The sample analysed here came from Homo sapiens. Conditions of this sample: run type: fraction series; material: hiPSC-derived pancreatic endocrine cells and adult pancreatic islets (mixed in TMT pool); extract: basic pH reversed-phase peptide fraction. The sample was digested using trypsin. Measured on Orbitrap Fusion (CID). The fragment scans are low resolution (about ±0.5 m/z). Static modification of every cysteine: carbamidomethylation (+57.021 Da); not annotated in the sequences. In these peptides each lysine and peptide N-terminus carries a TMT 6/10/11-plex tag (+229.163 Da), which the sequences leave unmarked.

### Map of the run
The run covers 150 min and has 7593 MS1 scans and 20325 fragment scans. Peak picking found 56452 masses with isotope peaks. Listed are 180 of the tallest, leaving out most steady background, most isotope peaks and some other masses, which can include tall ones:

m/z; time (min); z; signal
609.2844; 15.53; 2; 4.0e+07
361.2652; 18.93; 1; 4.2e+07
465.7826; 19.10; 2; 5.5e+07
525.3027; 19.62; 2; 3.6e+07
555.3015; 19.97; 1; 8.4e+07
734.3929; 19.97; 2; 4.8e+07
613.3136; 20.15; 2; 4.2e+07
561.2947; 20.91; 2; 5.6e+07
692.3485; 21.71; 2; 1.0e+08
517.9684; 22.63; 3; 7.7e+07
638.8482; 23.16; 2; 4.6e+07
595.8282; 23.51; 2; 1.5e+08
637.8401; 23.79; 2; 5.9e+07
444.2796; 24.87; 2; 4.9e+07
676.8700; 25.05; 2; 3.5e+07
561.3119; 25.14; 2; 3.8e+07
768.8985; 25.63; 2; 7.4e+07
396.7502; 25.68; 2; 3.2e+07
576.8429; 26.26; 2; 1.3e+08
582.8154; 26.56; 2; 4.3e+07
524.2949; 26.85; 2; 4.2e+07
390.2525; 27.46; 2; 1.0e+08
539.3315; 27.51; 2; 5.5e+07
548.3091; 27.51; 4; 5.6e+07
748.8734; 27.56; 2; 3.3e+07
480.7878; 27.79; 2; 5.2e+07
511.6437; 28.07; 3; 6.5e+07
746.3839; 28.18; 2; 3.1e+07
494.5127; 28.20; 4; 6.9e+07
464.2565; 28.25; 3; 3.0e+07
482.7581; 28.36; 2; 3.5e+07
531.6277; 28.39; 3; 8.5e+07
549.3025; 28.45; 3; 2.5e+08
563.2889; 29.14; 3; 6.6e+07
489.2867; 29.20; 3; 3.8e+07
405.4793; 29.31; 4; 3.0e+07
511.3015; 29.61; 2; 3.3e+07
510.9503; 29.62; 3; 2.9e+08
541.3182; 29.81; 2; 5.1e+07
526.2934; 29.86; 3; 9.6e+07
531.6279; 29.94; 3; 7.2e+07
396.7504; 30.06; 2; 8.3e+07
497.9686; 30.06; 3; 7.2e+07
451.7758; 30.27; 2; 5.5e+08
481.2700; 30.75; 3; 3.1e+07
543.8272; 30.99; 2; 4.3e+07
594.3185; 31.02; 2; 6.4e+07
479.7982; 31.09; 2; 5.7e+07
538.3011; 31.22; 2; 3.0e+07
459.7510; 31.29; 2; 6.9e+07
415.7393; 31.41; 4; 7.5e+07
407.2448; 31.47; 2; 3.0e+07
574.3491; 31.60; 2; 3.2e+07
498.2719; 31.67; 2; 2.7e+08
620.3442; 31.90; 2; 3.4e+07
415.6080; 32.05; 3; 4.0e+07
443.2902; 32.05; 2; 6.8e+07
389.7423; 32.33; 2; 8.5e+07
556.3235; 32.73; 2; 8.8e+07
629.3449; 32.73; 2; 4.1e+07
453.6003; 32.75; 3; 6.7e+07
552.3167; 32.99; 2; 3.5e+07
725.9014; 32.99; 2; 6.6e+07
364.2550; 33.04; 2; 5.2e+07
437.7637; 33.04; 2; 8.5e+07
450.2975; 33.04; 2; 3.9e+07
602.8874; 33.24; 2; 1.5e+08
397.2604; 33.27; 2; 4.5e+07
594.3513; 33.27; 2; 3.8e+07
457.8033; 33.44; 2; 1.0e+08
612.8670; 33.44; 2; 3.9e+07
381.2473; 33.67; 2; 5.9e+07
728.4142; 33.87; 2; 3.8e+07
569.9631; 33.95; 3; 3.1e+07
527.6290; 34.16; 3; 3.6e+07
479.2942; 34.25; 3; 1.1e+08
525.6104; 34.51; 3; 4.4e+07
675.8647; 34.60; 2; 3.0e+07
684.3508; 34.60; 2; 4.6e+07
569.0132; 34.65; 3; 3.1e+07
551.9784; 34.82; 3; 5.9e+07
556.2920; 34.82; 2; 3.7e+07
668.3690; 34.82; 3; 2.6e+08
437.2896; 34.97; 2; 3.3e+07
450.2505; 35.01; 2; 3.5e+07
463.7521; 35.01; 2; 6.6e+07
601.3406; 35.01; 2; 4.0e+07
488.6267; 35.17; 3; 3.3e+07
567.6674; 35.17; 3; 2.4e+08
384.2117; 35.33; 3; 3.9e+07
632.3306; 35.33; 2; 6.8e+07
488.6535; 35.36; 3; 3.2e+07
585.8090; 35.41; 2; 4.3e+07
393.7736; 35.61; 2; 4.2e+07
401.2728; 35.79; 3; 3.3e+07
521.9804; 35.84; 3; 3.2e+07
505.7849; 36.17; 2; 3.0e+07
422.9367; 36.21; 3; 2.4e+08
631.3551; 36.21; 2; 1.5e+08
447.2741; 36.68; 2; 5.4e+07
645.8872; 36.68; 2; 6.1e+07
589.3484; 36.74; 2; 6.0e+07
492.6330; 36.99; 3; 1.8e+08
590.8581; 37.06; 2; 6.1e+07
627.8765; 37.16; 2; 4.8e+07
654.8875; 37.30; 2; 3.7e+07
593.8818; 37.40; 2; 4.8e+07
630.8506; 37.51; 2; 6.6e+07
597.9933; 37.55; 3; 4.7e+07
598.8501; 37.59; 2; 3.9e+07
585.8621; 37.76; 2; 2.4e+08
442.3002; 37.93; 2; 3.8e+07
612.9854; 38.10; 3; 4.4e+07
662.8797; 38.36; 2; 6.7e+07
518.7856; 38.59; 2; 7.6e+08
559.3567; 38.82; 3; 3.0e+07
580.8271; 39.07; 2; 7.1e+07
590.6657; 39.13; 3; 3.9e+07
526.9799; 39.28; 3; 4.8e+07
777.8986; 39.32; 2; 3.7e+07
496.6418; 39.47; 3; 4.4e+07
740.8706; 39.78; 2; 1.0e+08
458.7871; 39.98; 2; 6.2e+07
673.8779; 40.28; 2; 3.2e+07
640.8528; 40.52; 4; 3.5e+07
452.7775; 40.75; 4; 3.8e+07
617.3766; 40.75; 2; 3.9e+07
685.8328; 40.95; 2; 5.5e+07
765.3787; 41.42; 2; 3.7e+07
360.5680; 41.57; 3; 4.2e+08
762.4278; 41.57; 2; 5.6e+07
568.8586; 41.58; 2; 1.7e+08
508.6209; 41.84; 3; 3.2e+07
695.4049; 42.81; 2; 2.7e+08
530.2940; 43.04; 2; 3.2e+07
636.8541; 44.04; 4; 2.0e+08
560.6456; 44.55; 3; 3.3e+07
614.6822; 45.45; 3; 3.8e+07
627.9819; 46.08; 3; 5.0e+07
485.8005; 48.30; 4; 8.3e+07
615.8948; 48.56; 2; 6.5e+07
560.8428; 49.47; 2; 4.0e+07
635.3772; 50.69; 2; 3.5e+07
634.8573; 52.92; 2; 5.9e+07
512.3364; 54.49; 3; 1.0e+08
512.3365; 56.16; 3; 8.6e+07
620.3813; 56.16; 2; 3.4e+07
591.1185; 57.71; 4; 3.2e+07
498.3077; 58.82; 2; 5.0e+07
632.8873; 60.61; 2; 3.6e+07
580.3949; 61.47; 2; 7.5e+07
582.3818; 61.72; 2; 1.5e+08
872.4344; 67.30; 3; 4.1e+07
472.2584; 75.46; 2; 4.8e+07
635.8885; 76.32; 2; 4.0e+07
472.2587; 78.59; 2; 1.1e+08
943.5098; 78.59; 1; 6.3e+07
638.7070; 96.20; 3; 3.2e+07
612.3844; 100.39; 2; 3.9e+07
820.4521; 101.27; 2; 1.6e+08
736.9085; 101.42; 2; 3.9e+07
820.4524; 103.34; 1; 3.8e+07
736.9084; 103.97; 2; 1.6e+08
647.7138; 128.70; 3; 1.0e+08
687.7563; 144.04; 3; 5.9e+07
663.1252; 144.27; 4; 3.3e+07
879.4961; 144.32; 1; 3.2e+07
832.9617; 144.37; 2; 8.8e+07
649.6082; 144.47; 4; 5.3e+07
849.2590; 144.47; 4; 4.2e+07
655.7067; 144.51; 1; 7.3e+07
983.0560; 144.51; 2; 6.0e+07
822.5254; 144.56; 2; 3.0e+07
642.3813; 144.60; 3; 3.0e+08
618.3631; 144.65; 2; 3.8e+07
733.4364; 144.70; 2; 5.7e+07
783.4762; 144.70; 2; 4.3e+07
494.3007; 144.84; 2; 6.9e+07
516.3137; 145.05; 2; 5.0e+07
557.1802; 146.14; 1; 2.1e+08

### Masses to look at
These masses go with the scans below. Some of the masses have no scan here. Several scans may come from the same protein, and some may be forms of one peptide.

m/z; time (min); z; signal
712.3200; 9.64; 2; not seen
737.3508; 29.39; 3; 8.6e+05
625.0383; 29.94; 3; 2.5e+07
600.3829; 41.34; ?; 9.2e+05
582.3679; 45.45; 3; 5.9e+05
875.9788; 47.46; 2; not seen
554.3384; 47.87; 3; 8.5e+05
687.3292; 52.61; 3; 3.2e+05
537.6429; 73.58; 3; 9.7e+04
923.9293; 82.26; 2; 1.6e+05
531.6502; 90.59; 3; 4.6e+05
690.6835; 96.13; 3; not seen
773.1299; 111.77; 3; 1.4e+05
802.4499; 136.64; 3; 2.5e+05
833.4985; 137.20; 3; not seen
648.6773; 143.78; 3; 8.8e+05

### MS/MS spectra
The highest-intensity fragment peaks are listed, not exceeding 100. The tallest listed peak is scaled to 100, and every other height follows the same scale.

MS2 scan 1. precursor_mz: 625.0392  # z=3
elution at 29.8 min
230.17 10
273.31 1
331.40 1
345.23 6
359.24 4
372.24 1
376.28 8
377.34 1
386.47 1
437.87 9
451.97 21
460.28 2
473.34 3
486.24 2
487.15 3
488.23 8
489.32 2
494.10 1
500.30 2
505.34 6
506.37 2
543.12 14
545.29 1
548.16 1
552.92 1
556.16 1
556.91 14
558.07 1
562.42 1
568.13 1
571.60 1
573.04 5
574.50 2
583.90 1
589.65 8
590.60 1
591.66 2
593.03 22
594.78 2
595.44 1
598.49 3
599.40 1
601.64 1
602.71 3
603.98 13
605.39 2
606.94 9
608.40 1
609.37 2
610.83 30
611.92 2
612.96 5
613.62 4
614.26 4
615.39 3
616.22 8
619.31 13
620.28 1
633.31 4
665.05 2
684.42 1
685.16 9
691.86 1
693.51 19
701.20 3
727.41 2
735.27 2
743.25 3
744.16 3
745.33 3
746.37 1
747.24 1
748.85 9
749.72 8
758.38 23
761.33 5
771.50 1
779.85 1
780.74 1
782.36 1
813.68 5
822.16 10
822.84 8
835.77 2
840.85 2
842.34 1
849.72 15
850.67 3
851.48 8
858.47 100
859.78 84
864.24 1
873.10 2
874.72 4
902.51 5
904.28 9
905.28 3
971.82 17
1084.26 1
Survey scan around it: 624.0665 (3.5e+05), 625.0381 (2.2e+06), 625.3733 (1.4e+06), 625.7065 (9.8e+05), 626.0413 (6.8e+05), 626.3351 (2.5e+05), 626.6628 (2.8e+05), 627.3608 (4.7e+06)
Peak labels:
m/z 376.28: y(1) +K
m/z 505.34: y(2) +E
m/z 633.31: y(3) +Q
m/z 761.33: y(4) +Q
m/z 437.87: y(5)^2 +L
m/z 971.82: y(6) +P
m/z 693.51: y(8)^2 +GK
m/z 758.38: y(9)^2 +E
m/z 488.23: b(2) +EE
m/z 902.51: b(4) +GK
m/z 451.97: b(4)^2
m/z 556.91: b(6)^2 +PL
m/z 460.28: a(2)
m/z 619.31: parent-H2O^3
m/z 377.34: y(1) M+1
m/z 489.32: b(2) M+1
m/z 506.37: y(2) M+1
Interpretation: EEGKPLQQEK - 99%
Source protein: Neurofilament medium polypeptide (NEFM, P07197)

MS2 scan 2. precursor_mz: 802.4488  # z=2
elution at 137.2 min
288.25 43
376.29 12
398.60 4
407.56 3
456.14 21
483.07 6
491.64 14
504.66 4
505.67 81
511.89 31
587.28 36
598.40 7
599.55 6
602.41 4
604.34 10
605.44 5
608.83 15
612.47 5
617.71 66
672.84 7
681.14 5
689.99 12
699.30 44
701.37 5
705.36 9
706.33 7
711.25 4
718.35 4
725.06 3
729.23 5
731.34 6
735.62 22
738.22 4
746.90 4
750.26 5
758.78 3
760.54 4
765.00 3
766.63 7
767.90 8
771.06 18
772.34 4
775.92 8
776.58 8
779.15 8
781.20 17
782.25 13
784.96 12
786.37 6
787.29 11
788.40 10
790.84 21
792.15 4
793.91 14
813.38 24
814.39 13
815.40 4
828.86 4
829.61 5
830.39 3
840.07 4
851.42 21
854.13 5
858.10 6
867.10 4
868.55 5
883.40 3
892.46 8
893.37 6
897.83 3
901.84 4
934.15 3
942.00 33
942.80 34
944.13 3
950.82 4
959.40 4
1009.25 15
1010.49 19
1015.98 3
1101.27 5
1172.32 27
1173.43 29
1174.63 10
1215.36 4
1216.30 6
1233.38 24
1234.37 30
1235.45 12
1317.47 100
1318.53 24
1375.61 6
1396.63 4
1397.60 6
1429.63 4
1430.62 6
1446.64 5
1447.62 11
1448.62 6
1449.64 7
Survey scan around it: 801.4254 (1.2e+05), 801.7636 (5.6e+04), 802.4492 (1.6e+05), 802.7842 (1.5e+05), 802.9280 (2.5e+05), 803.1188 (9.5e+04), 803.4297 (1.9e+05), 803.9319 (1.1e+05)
Peak labels: none
Interpretation: unassigned

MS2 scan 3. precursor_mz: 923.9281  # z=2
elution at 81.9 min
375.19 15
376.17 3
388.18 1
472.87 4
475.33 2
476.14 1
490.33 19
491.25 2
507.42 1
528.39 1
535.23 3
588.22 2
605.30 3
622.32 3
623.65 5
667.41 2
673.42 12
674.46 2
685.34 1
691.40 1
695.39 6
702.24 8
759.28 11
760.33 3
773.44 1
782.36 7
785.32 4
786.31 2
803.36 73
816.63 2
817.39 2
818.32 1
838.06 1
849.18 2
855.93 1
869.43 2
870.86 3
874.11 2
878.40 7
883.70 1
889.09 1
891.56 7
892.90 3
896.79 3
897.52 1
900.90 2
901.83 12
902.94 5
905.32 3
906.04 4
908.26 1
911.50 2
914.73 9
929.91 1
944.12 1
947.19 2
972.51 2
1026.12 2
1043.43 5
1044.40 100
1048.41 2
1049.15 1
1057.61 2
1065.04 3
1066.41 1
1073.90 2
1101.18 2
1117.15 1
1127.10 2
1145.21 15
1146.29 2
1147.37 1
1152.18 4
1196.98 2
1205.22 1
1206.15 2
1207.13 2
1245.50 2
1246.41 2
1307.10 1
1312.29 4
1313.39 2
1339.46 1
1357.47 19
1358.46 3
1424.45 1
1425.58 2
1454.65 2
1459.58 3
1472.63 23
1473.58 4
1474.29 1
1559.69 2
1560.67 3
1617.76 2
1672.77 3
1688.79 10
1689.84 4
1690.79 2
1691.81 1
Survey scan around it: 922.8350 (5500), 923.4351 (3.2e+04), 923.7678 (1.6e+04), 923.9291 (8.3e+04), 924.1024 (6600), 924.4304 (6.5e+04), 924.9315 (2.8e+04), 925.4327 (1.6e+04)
Peak labels:
m/z 375.19: y(3) +SIR
m/z 490.33: y(4) +D
m/z 605.30: y(5) +D
m/z 702.24: y(6) +P
m/z 803.36: y(7) +T
m/z 1459.58: y(12)
m/z 1560.67: y(13) +T
m/z 535.23: b(3) +GTF
m/z 695.39: b(4) +C
m/z 782.36: b(5) +S
m/z 1044.40: b(7) +FD
m/z 1145.21: b(8) +T
m/z 1357.47: b(10) +PD
m/z 1472.63: b(11) +D
m/z 1559.69: b(12) +S
m/z 1672.77: b(13) +I
m/z 785.32: y(7)-H2O
m/z 1048.41: y(9)-NH3
m/z 911.50: b(6)-H2O
m/z 667.41: a(4)
m/z 914.73: parent-H2O^2
m/z 376.17: y(3) M+1
m/z 491.25: y(4) M+1
m/z 1146.29: b(8) M+1
m/z 1358.46: b(10) M+1
m/z 1473.58: b(11) M+1
Interpretation: GTFCSFDTPDDSIR - 99%
Source protein: 4-aminobutyrate aminotransferase, mitochondrial (ABAT, P80404)

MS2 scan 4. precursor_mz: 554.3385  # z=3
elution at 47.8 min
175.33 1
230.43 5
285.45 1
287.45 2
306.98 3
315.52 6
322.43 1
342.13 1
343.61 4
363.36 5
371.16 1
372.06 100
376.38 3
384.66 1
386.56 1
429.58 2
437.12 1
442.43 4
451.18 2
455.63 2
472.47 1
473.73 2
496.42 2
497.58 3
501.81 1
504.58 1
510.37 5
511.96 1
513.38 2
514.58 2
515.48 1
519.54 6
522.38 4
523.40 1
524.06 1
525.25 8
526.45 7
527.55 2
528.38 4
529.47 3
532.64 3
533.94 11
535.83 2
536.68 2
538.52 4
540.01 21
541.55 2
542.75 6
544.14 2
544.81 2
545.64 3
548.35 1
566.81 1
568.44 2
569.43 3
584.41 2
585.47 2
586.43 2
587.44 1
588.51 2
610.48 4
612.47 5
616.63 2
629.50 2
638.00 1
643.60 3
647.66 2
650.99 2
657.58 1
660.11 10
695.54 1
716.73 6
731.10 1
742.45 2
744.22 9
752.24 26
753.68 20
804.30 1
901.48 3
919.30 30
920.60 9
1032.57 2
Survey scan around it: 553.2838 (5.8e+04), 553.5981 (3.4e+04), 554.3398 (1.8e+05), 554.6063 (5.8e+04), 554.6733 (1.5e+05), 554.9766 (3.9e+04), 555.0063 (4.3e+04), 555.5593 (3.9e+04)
Peak labels:
m/z 532.64: y(2) +KR
m/z 372.06: y(4)^2 +LP
m/z 610.48: y(9)^2
m/z 660.11: y(10)^2 +V
m/z 442.43: b(2) +LV
m/z 919.30: b(7)
m/z 744.22: b(10)^2 +LPK
m/z 612.47: y(3)-NH3
Interpretation: LVSSTSDLPKR - 99%
Source protein: Hydroxymethylglutaryl-CoA synthase, mitochondrial (HMGCS2, P54868)

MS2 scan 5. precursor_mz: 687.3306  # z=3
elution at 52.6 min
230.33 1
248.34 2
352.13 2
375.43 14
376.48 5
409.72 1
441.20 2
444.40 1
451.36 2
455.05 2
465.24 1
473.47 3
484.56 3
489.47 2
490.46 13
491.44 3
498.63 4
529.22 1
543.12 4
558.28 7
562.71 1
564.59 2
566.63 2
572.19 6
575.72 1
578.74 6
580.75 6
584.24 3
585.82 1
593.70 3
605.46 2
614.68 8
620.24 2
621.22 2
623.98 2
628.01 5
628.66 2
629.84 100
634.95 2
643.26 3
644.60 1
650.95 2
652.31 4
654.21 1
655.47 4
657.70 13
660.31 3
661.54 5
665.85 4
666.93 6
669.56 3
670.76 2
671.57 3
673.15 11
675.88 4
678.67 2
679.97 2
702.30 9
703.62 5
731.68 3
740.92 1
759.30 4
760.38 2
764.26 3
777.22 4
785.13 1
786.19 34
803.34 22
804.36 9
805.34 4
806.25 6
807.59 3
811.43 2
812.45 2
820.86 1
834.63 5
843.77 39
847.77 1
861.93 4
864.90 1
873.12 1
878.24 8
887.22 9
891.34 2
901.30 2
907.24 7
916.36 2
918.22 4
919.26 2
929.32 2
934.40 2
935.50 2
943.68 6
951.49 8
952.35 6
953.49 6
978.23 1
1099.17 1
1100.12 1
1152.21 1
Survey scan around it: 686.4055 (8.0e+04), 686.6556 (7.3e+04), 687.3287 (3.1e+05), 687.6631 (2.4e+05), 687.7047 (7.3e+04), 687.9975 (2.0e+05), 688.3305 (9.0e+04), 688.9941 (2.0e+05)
Compared with scan 3, the neutral mass is about 213.13 Da heavier. The peaks in common include that scan's y(3), y(4), y(5), y(6) and y(7).
Peak labels:
m/z 375.43: y(3) +SIR
m/z 490.46: y(4) +D
m/z 605.46: y(5) +D
m/z 702.30: y(6) +P
m/z 803.34: y(7) +T
m/z 679.97: b(10)^2
m/z 786.19: b(12)^2 +PD
m/z 843.77: b(13)^2 +D
m/z 887.22: b(14)^2 +S
m/z 943.68: b(15)^2 +I
m/z 376.48: y(3) M+1
m/z 491.44: y(4) M+1
m/z 804.36: y(7) M+1
Interpretation: GRGTFCSFDTPDDSIR - 99%
Source protein: 4-aminobutyrate aminotransferase, mitochondrial (ABAT, P80404)

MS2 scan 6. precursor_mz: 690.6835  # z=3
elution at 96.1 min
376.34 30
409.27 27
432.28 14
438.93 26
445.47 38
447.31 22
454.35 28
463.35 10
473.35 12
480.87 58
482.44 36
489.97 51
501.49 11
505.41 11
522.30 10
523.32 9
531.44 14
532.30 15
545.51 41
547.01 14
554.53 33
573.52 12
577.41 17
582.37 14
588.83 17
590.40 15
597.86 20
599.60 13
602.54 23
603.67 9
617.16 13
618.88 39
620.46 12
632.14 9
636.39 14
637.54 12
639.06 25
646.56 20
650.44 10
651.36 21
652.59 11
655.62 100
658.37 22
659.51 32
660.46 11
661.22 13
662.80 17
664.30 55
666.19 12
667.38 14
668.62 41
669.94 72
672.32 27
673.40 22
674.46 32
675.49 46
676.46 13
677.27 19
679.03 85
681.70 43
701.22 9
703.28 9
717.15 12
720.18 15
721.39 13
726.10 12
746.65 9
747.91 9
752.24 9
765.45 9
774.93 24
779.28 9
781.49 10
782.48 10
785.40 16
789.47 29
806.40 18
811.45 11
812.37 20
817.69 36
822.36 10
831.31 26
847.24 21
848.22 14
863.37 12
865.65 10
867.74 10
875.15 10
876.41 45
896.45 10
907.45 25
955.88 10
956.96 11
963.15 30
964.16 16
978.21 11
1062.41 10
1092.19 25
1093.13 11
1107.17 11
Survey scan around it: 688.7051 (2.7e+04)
Peak labels:
m/z 409.27: y(3) +SFR
m/z 522.30: y(4) +L
m/z 651.36: y(5) +E
m/z 779.28: y(6) +Q
m/z 876.41: y(7) +P
m/z 482.44: y(8)^2 +S
m/z 547.01: y(9)^2 +E
m/z 582.37: y(10)^2 +A
m/z 577.41: b(3) +ALY
m/z 806.40: b(5) +DN
m/z 907.45: b(6) +T
m/z 554.53: b(8)^2 +AE
m/z 597.86: b(9)^2 +S
m/z 646.56: b(10)^2 +P
m/z 774.93: b(12)^2 +QE
m/z 875.15: b(14)^2 +LS
m/z 545.51: b(8)-H2O^2
Interpretation: ALYDNTAESPQELSFR - 99%
Source protein: Embryonal Fyn-associated substrate (EFS, O43281)

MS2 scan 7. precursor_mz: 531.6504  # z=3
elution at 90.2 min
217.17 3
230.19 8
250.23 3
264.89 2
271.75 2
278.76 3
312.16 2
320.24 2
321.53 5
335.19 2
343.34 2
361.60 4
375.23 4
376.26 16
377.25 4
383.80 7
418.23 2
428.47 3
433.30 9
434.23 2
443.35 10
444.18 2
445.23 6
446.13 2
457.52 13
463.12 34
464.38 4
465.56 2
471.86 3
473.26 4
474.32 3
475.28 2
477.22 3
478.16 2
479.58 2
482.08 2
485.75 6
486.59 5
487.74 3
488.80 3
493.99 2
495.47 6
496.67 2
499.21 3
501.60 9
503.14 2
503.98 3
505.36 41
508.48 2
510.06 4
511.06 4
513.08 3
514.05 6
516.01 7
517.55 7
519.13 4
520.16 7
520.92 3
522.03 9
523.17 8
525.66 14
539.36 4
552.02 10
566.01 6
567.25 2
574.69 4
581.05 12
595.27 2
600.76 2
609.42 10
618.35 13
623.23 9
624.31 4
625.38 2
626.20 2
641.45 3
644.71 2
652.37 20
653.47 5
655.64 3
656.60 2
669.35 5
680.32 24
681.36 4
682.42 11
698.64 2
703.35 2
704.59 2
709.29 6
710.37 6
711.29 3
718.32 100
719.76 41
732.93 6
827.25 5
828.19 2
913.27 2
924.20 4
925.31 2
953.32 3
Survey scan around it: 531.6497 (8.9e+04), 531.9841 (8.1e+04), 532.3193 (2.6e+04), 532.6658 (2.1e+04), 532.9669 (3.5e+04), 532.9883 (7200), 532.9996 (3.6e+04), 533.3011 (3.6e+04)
Peak labels:
m/z 376.26: y(1) +K
m/z 463.12: y(2) +S
m/z 623.23: y(3) +C
m/z 680.32: y(4) +G
m/z 499.21: b(2) +LR
m/z 669.35: b(4) +GL
m/z 457.52: b(6)^2 +PF
m/z 609.42: b(9)^2 +GCS
m/z 652.37: b(4)-NH3
m/z 525.66: parent-H2O^3
m/z 377.25: y(1) M+1
m/z 624.31: y(3) M+1
m/z 653.47: b(4)-NH3 M+1
m/z 681.36: y(4) M+1
Interpretation: LRGLPFGCSK - 99%
Source protein: Heterogeneous nuclear ribonucleoprotein H (HNRNPH1, P31943) (or a close relative)

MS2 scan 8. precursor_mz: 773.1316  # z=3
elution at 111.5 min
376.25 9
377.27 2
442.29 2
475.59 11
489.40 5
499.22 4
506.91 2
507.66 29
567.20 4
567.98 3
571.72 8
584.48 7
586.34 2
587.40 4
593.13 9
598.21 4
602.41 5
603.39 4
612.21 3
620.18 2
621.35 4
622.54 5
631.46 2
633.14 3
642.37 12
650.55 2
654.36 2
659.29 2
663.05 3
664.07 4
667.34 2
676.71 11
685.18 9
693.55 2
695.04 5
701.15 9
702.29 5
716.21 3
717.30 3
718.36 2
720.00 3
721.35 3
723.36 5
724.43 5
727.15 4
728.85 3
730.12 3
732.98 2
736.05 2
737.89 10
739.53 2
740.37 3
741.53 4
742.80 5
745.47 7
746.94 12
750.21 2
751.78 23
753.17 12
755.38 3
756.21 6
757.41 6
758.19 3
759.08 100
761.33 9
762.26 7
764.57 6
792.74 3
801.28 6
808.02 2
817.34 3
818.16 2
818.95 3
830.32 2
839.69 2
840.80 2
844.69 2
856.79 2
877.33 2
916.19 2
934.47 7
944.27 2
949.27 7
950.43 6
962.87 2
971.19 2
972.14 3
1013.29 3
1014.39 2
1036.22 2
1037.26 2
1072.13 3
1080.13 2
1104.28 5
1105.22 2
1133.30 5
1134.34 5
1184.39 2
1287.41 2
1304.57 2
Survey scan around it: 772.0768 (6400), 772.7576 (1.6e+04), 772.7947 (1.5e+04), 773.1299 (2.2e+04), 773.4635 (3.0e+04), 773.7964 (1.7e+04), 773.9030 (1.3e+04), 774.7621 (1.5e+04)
Peak labels: none
Interpretation: none found

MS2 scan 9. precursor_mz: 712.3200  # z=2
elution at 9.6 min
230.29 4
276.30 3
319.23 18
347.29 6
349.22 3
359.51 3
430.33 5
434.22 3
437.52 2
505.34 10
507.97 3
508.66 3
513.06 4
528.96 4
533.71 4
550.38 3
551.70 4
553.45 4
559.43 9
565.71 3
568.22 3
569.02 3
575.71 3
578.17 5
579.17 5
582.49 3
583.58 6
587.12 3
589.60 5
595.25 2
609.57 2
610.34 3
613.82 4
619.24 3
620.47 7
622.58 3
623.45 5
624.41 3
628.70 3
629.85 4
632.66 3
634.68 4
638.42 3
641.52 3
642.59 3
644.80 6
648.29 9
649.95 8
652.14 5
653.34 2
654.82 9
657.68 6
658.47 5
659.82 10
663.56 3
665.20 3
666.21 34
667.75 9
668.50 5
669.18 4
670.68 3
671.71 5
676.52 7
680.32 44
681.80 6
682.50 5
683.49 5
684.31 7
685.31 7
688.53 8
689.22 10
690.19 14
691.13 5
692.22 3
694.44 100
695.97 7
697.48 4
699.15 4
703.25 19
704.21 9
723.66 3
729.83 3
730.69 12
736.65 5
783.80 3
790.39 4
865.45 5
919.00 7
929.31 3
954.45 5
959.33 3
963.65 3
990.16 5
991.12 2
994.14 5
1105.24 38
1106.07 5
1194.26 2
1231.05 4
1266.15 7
Peak labels:
m/z 319.23: y(3) +SGR
m/z 434.22: y(4) +D
m/z 505.34: y(5) +A
m/z 865.45: y(8) +CAE
m/z 430.33: b(2) +EA
m/z 559.43: b(3) +E
m/z 790.39: b(5) +CA
m/z 1105.24: b(8) +EAD
m/z 703.25: parent-H2O^2
m/z 1106.07: b(8) M+1
Interpretation: EAECAEADSGR - 99%

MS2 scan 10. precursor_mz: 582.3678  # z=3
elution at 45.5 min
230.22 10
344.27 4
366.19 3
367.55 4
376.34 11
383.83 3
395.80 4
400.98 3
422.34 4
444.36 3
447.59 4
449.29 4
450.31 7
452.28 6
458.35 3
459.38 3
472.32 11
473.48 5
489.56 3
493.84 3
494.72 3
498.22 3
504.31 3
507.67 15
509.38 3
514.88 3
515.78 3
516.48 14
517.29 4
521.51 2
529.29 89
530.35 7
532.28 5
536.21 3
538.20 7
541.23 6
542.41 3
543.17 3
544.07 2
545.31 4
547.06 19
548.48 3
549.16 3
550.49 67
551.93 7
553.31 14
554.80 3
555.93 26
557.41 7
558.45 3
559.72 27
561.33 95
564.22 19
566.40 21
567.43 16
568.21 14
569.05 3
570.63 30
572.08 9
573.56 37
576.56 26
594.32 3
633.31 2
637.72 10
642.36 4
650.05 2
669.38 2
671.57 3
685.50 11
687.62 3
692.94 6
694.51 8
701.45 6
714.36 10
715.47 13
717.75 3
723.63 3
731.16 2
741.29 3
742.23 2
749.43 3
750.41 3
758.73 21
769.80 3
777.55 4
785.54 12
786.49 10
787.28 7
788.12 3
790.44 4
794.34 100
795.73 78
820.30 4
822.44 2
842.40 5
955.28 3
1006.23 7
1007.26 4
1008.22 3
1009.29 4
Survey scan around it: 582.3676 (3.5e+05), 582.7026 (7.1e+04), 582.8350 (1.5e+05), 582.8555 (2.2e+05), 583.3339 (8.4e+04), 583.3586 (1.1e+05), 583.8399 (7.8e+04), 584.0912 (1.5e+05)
Peak labels:
m/z 376.34: y(1) +K
m/z 516.48: y(5)^2
m/z 637.72: y(7)^2 +IE
m/z 344.27: b(1) +N
m/z 472.32: b(2) +Q
m/z 714.36: b(4) +IE
m/z 842.40: b(5) +Q
m/z 685.50: b(8)^2 +LGK
m/z 715.47: y(2)-H2O
m/z 572.08: y(6)-H2O^2
m/z 557.41: a(3)
m/z 576.56: parent-H2O^3
Interpretation: NQIEQLGKK - 90%
Source protein: Alpha-aminoadipic semialdehyde synthase, mitochondrial (AASS, Q9UDR5)

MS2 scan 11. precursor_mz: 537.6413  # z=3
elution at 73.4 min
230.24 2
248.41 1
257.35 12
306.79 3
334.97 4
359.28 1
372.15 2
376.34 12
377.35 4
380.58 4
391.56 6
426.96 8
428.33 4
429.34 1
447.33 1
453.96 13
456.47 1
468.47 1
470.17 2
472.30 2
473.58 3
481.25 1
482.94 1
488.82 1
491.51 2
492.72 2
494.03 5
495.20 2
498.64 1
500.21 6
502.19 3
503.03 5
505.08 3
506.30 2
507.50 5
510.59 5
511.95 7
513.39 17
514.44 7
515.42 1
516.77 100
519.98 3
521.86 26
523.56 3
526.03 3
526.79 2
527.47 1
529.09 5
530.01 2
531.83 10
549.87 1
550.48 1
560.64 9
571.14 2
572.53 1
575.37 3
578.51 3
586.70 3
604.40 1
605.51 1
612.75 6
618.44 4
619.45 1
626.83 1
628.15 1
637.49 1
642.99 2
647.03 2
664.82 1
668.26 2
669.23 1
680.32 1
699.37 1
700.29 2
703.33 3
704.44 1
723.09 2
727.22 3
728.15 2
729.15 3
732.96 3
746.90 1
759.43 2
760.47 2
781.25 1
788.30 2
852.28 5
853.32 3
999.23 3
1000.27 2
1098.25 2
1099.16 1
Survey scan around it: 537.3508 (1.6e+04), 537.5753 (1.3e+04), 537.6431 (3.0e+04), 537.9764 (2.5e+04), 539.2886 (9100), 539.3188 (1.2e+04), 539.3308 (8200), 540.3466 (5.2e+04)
Peak labels:
m/z 376.34: y(1) +K
m/z 513.39: y(2) +H
m/z 257.35: y(2)^2
m/z 759.43: y(4) +FV
m/z 380.58: y(4)^2
m/z 668.26: b(3) +YQM(+15.99)
m/z 426.96: b(5)^2 +LA
m/z 618.44: b(8)^2 +FVH
m/z 531.83: parent-H2O^3
m/z 377.35: y(1) M+1
m/z 514.44: y(2) M+1
m/z 669.23: b(3) M+1
Interpretation: YQM(+15.99)LAFVHK - 99%
Source protein: ARF GTPase-activating protein GIT1 (GIT1, Q9Y2X7)

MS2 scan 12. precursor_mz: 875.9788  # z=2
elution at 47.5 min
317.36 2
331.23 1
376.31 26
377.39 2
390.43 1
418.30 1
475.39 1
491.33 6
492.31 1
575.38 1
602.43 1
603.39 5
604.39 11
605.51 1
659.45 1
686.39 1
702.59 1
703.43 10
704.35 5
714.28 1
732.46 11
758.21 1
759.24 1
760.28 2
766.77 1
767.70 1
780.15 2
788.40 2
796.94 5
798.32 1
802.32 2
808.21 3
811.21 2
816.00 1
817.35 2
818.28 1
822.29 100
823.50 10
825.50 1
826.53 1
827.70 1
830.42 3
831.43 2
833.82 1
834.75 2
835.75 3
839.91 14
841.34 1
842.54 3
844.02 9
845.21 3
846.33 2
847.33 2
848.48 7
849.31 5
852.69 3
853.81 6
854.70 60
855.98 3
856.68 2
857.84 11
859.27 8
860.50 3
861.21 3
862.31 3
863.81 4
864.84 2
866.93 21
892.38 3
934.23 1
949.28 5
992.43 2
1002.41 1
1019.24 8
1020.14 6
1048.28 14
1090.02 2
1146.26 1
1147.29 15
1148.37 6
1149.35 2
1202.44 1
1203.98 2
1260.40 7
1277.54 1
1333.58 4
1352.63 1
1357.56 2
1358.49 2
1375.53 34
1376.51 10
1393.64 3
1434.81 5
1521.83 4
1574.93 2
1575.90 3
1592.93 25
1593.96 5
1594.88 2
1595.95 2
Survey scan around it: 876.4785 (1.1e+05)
Peak labels:
m/z 376.31: y(1) +K
m/z 491.33: y(2) +D
m/z 604.39: y(3) +L
m/z 703.43: y(4) +V
m/z 859.27: y(6) +GV
m/z 1019.24: y(7) +C
m/z 1333.58: y(10) +GQE
m/z 732.46: b(5)
m/z 892.38: b(6) +C
m/z 949.28: b(7) +G
m/z 1048.28: b(8) +V
m/z 1147.29: b(9) +V
m/z 1260.40: b(10) +L
m/z 1375.53: b(11) +D
m/z 866.93: parent-H2O^2
m/z 377.39: y(1) M+1
m/z 492.31: y(2) M+1
m/z 605.51: y(3) M+1
m/z 1376.51: b(11) M+1
Interpretation: STGQECGVVLDK - 99%
Source protein: Alanine--tRNA ligase, cytoplasmic (AARS1, P49588)

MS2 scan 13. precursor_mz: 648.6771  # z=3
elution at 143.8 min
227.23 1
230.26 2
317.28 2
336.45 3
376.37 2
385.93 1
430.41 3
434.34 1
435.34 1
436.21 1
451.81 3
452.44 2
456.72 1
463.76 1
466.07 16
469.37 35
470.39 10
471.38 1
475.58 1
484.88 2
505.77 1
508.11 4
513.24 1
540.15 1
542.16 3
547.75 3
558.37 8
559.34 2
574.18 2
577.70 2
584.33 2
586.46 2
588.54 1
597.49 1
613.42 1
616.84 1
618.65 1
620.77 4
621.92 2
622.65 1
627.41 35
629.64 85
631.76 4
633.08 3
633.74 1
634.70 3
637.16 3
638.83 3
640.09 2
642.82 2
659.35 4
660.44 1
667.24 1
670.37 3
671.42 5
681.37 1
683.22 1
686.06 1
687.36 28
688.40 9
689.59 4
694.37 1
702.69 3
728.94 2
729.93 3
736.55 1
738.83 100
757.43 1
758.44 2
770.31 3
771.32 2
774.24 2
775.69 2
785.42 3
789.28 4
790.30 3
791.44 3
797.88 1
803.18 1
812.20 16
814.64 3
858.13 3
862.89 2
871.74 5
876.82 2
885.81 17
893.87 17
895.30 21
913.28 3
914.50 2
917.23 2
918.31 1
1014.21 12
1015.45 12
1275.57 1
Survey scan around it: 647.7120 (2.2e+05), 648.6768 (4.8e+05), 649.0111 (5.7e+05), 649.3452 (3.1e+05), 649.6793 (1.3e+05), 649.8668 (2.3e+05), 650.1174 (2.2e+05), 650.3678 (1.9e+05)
Peak labels:
m/z 469.37: y(3) +FFR
m/z 770.31: y(6) +SVD
m/z 1014.21: y(8) +PF
m/z 508.11: y(8)^2
m/z 629.64: y(10)^2 +SR
m/z 814.64: y(13)^2 +LQE
m/z 430.41: b(2) +SL
m/z 558.37: b(3) +Q
m/z 687.36: b(4) +E
m/z 774.24: b(5) +S
m/z 466.07: b(6)^2 +R
m/z 738.83: b(11)^2
m/z 812.20: b(12)^2 +F
m/z 885.81: b(13)^2 +F
m/z 670.37: b(4)-NH3
m/z 642.82: parent-H2O^3
m/z 470.39: y(3) M+1
m/z 559.34: b(3) M+1
m/z 688.40: b(4) M+1
m/z 771.32: y(6) M+1
Interpretation: SLQESRPFSVDFFR - 99%
Source protein: U3 small nucleolar RNA-associated protein 6 homolog (UTP6, Q9NYH9)

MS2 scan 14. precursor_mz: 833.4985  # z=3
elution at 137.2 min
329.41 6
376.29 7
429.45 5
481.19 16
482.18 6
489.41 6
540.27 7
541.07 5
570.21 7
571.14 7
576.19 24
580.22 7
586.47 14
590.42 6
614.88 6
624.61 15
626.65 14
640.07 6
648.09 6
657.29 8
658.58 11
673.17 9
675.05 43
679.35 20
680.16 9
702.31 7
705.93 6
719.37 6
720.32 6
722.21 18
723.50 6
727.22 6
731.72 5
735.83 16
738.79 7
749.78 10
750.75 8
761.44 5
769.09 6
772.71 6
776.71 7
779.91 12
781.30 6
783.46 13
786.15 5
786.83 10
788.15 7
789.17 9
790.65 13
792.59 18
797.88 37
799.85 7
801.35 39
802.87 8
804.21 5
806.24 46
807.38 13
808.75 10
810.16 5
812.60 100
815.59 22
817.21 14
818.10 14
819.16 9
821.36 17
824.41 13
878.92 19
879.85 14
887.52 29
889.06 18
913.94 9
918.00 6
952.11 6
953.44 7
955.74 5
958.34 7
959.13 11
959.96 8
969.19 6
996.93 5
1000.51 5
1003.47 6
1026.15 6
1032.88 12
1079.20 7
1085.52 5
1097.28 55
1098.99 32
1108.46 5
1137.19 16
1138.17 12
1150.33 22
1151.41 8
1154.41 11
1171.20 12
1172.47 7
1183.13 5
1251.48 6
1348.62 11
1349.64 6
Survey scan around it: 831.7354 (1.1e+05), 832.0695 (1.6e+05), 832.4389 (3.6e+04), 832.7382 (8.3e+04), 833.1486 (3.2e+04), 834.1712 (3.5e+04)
Peak labels:
m/z 376.29: y(1) +K
m/z 489.41: y(2) +I
m/z 590.42: y(3) +T
m/z 719.37: y(4) +E
m/z 887.52: y(6) +PA
m/z 1000.51: y(7) +L
m/z 1154.41: y(9) +PG
m/z 1251.48: y(10) +P
m/z 626.65: y(10)^2
m/z 1348.62: y(11) +P
m/z 675.05: y(11)^2
m/z 889.06: y(13)^2 +KA
m/z 722.21: b(4)
m/z 673.17: b(8)^2
m/z 749.78: b(10)^2 +PG
m/z 806.24: b(11)^2 +L
m/z 797.88: b(11)-H2O^2 or b(11)-NH3^2
m/z 1349.64: y(11) M+1
Interpretation: TYLDKAPPPGLPAETIK - 99%
Source protein: Cyclin-dependent kinase 4 (CDK4, P11802)

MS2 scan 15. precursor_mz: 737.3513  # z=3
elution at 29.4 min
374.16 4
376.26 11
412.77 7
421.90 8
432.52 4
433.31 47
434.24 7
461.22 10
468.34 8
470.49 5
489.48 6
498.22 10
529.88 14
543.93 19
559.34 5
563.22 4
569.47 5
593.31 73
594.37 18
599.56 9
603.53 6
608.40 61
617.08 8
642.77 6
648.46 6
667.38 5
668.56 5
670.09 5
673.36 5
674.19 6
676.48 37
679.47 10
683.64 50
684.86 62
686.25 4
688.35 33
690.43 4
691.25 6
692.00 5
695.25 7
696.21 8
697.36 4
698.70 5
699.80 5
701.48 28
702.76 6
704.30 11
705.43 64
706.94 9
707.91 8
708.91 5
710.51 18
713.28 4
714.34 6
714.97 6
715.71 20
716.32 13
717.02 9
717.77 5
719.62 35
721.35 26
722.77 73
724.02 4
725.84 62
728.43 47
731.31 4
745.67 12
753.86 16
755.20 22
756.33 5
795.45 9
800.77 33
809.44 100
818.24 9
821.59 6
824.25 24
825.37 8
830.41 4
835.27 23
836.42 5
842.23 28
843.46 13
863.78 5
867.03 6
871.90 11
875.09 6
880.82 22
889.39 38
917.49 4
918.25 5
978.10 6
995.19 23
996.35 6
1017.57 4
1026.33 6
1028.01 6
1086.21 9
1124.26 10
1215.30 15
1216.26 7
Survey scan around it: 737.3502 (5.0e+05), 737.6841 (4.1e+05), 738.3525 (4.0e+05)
Peak labels:
m/z 376.26: y(1) +K
m/z 433.31: y(2) +G
m/z 593.31: y(3) +C
m/z 721.35: y(4) +Q
m/z 835.27: y(5) +N
m/z 995.19: y(6) +C
m/z 498.22: y(6)^2
m/z 1124.26: y(7) +E
m/z 684.86: y(9)^2 +PF
m/z 728.43: y(10)^2 +S
m/z 871.90: y(13)^2 +TGE
m/z 755.20: b(5)
m/z 842.23: b(6) +S
m/z 1086.21: b(8) +PF
m/z 543.93: b(8)^2
m/z 1215.30: b(9) +E
m/z 608.40: b(9)^2
m/z 688.35: b(10)^2 +C
m/z 745.67: b(11)^2 +N
m/z 809.44: b(12)^2 +Q
m/z 889.39: b(13)^2 +C
m/z 704.30: y(4)-NH3
m/z 818.24: y(5)-NH3
m/z 824.25: b(6)-H2O
m/z 461.22: b(7)-H2O^2
m/z 434.24: y(2) M+1
m/z 594.37: y(3) M+1
m/z 756.33: b(5) M+1
m/z 825.37: b(6)-H2O M+1
m/z 836.42: y(5) M+1
m/z 996.35: y(6) M+1
m/z 1216.26: b(9) M+1
Interpretation: THTGESPFECNQCGK - 99%
Source protein: Zinc finger protein 37 homolog (ZFP37, Q9Y6Q3)

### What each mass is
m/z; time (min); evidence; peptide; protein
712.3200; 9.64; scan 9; EAECAEADSGR; -
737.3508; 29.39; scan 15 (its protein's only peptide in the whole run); THTGESPFECNQCGK; ZFP37 (rests on one peptide)
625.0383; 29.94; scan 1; EEGKPLQQEK; NEFM
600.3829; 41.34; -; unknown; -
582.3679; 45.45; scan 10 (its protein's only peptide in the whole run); NQIEQLGKK; AASS (rests on one peptide)
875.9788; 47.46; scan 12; STGQECGVVLDK; AARS1
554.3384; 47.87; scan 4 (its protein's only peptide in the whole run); LVSSTSDLPKR; HMGCS2 (rests on one peptide)
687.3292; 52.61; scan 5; GRGTFCSFDTPDDSIR; ABAT
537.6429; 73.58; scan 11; YQM(+15.99)LAFVHK; GIT1
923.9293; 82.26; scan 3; GTFCSFDTPDDSIR; ABAT
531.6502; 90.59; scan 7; LRGLPFGCSK; HNRNPH1 (or a close relative)
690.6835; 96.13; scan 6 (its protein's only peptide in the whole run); ALYDNTAESPQELSFR; EFS (rests on one peptide)
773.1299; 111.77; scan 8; unknown; -
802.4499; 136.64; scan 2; unknown; -
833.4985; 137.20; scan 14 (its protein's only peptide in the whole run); TYLDKAPPPGLPAETIK; CDK4 (rests on one peptide)
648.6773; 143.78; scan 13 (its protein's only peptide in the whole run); SLQESRPFSVDFFR; UTP6 (rests on one peptide)

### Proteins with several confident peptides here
- Scans 3 and 5: 2 peptides of 4-aminobutyrate aminotransferase, mitochondrial (ABAT, P80404). These scans cover residues 435-450 of its 500 residues.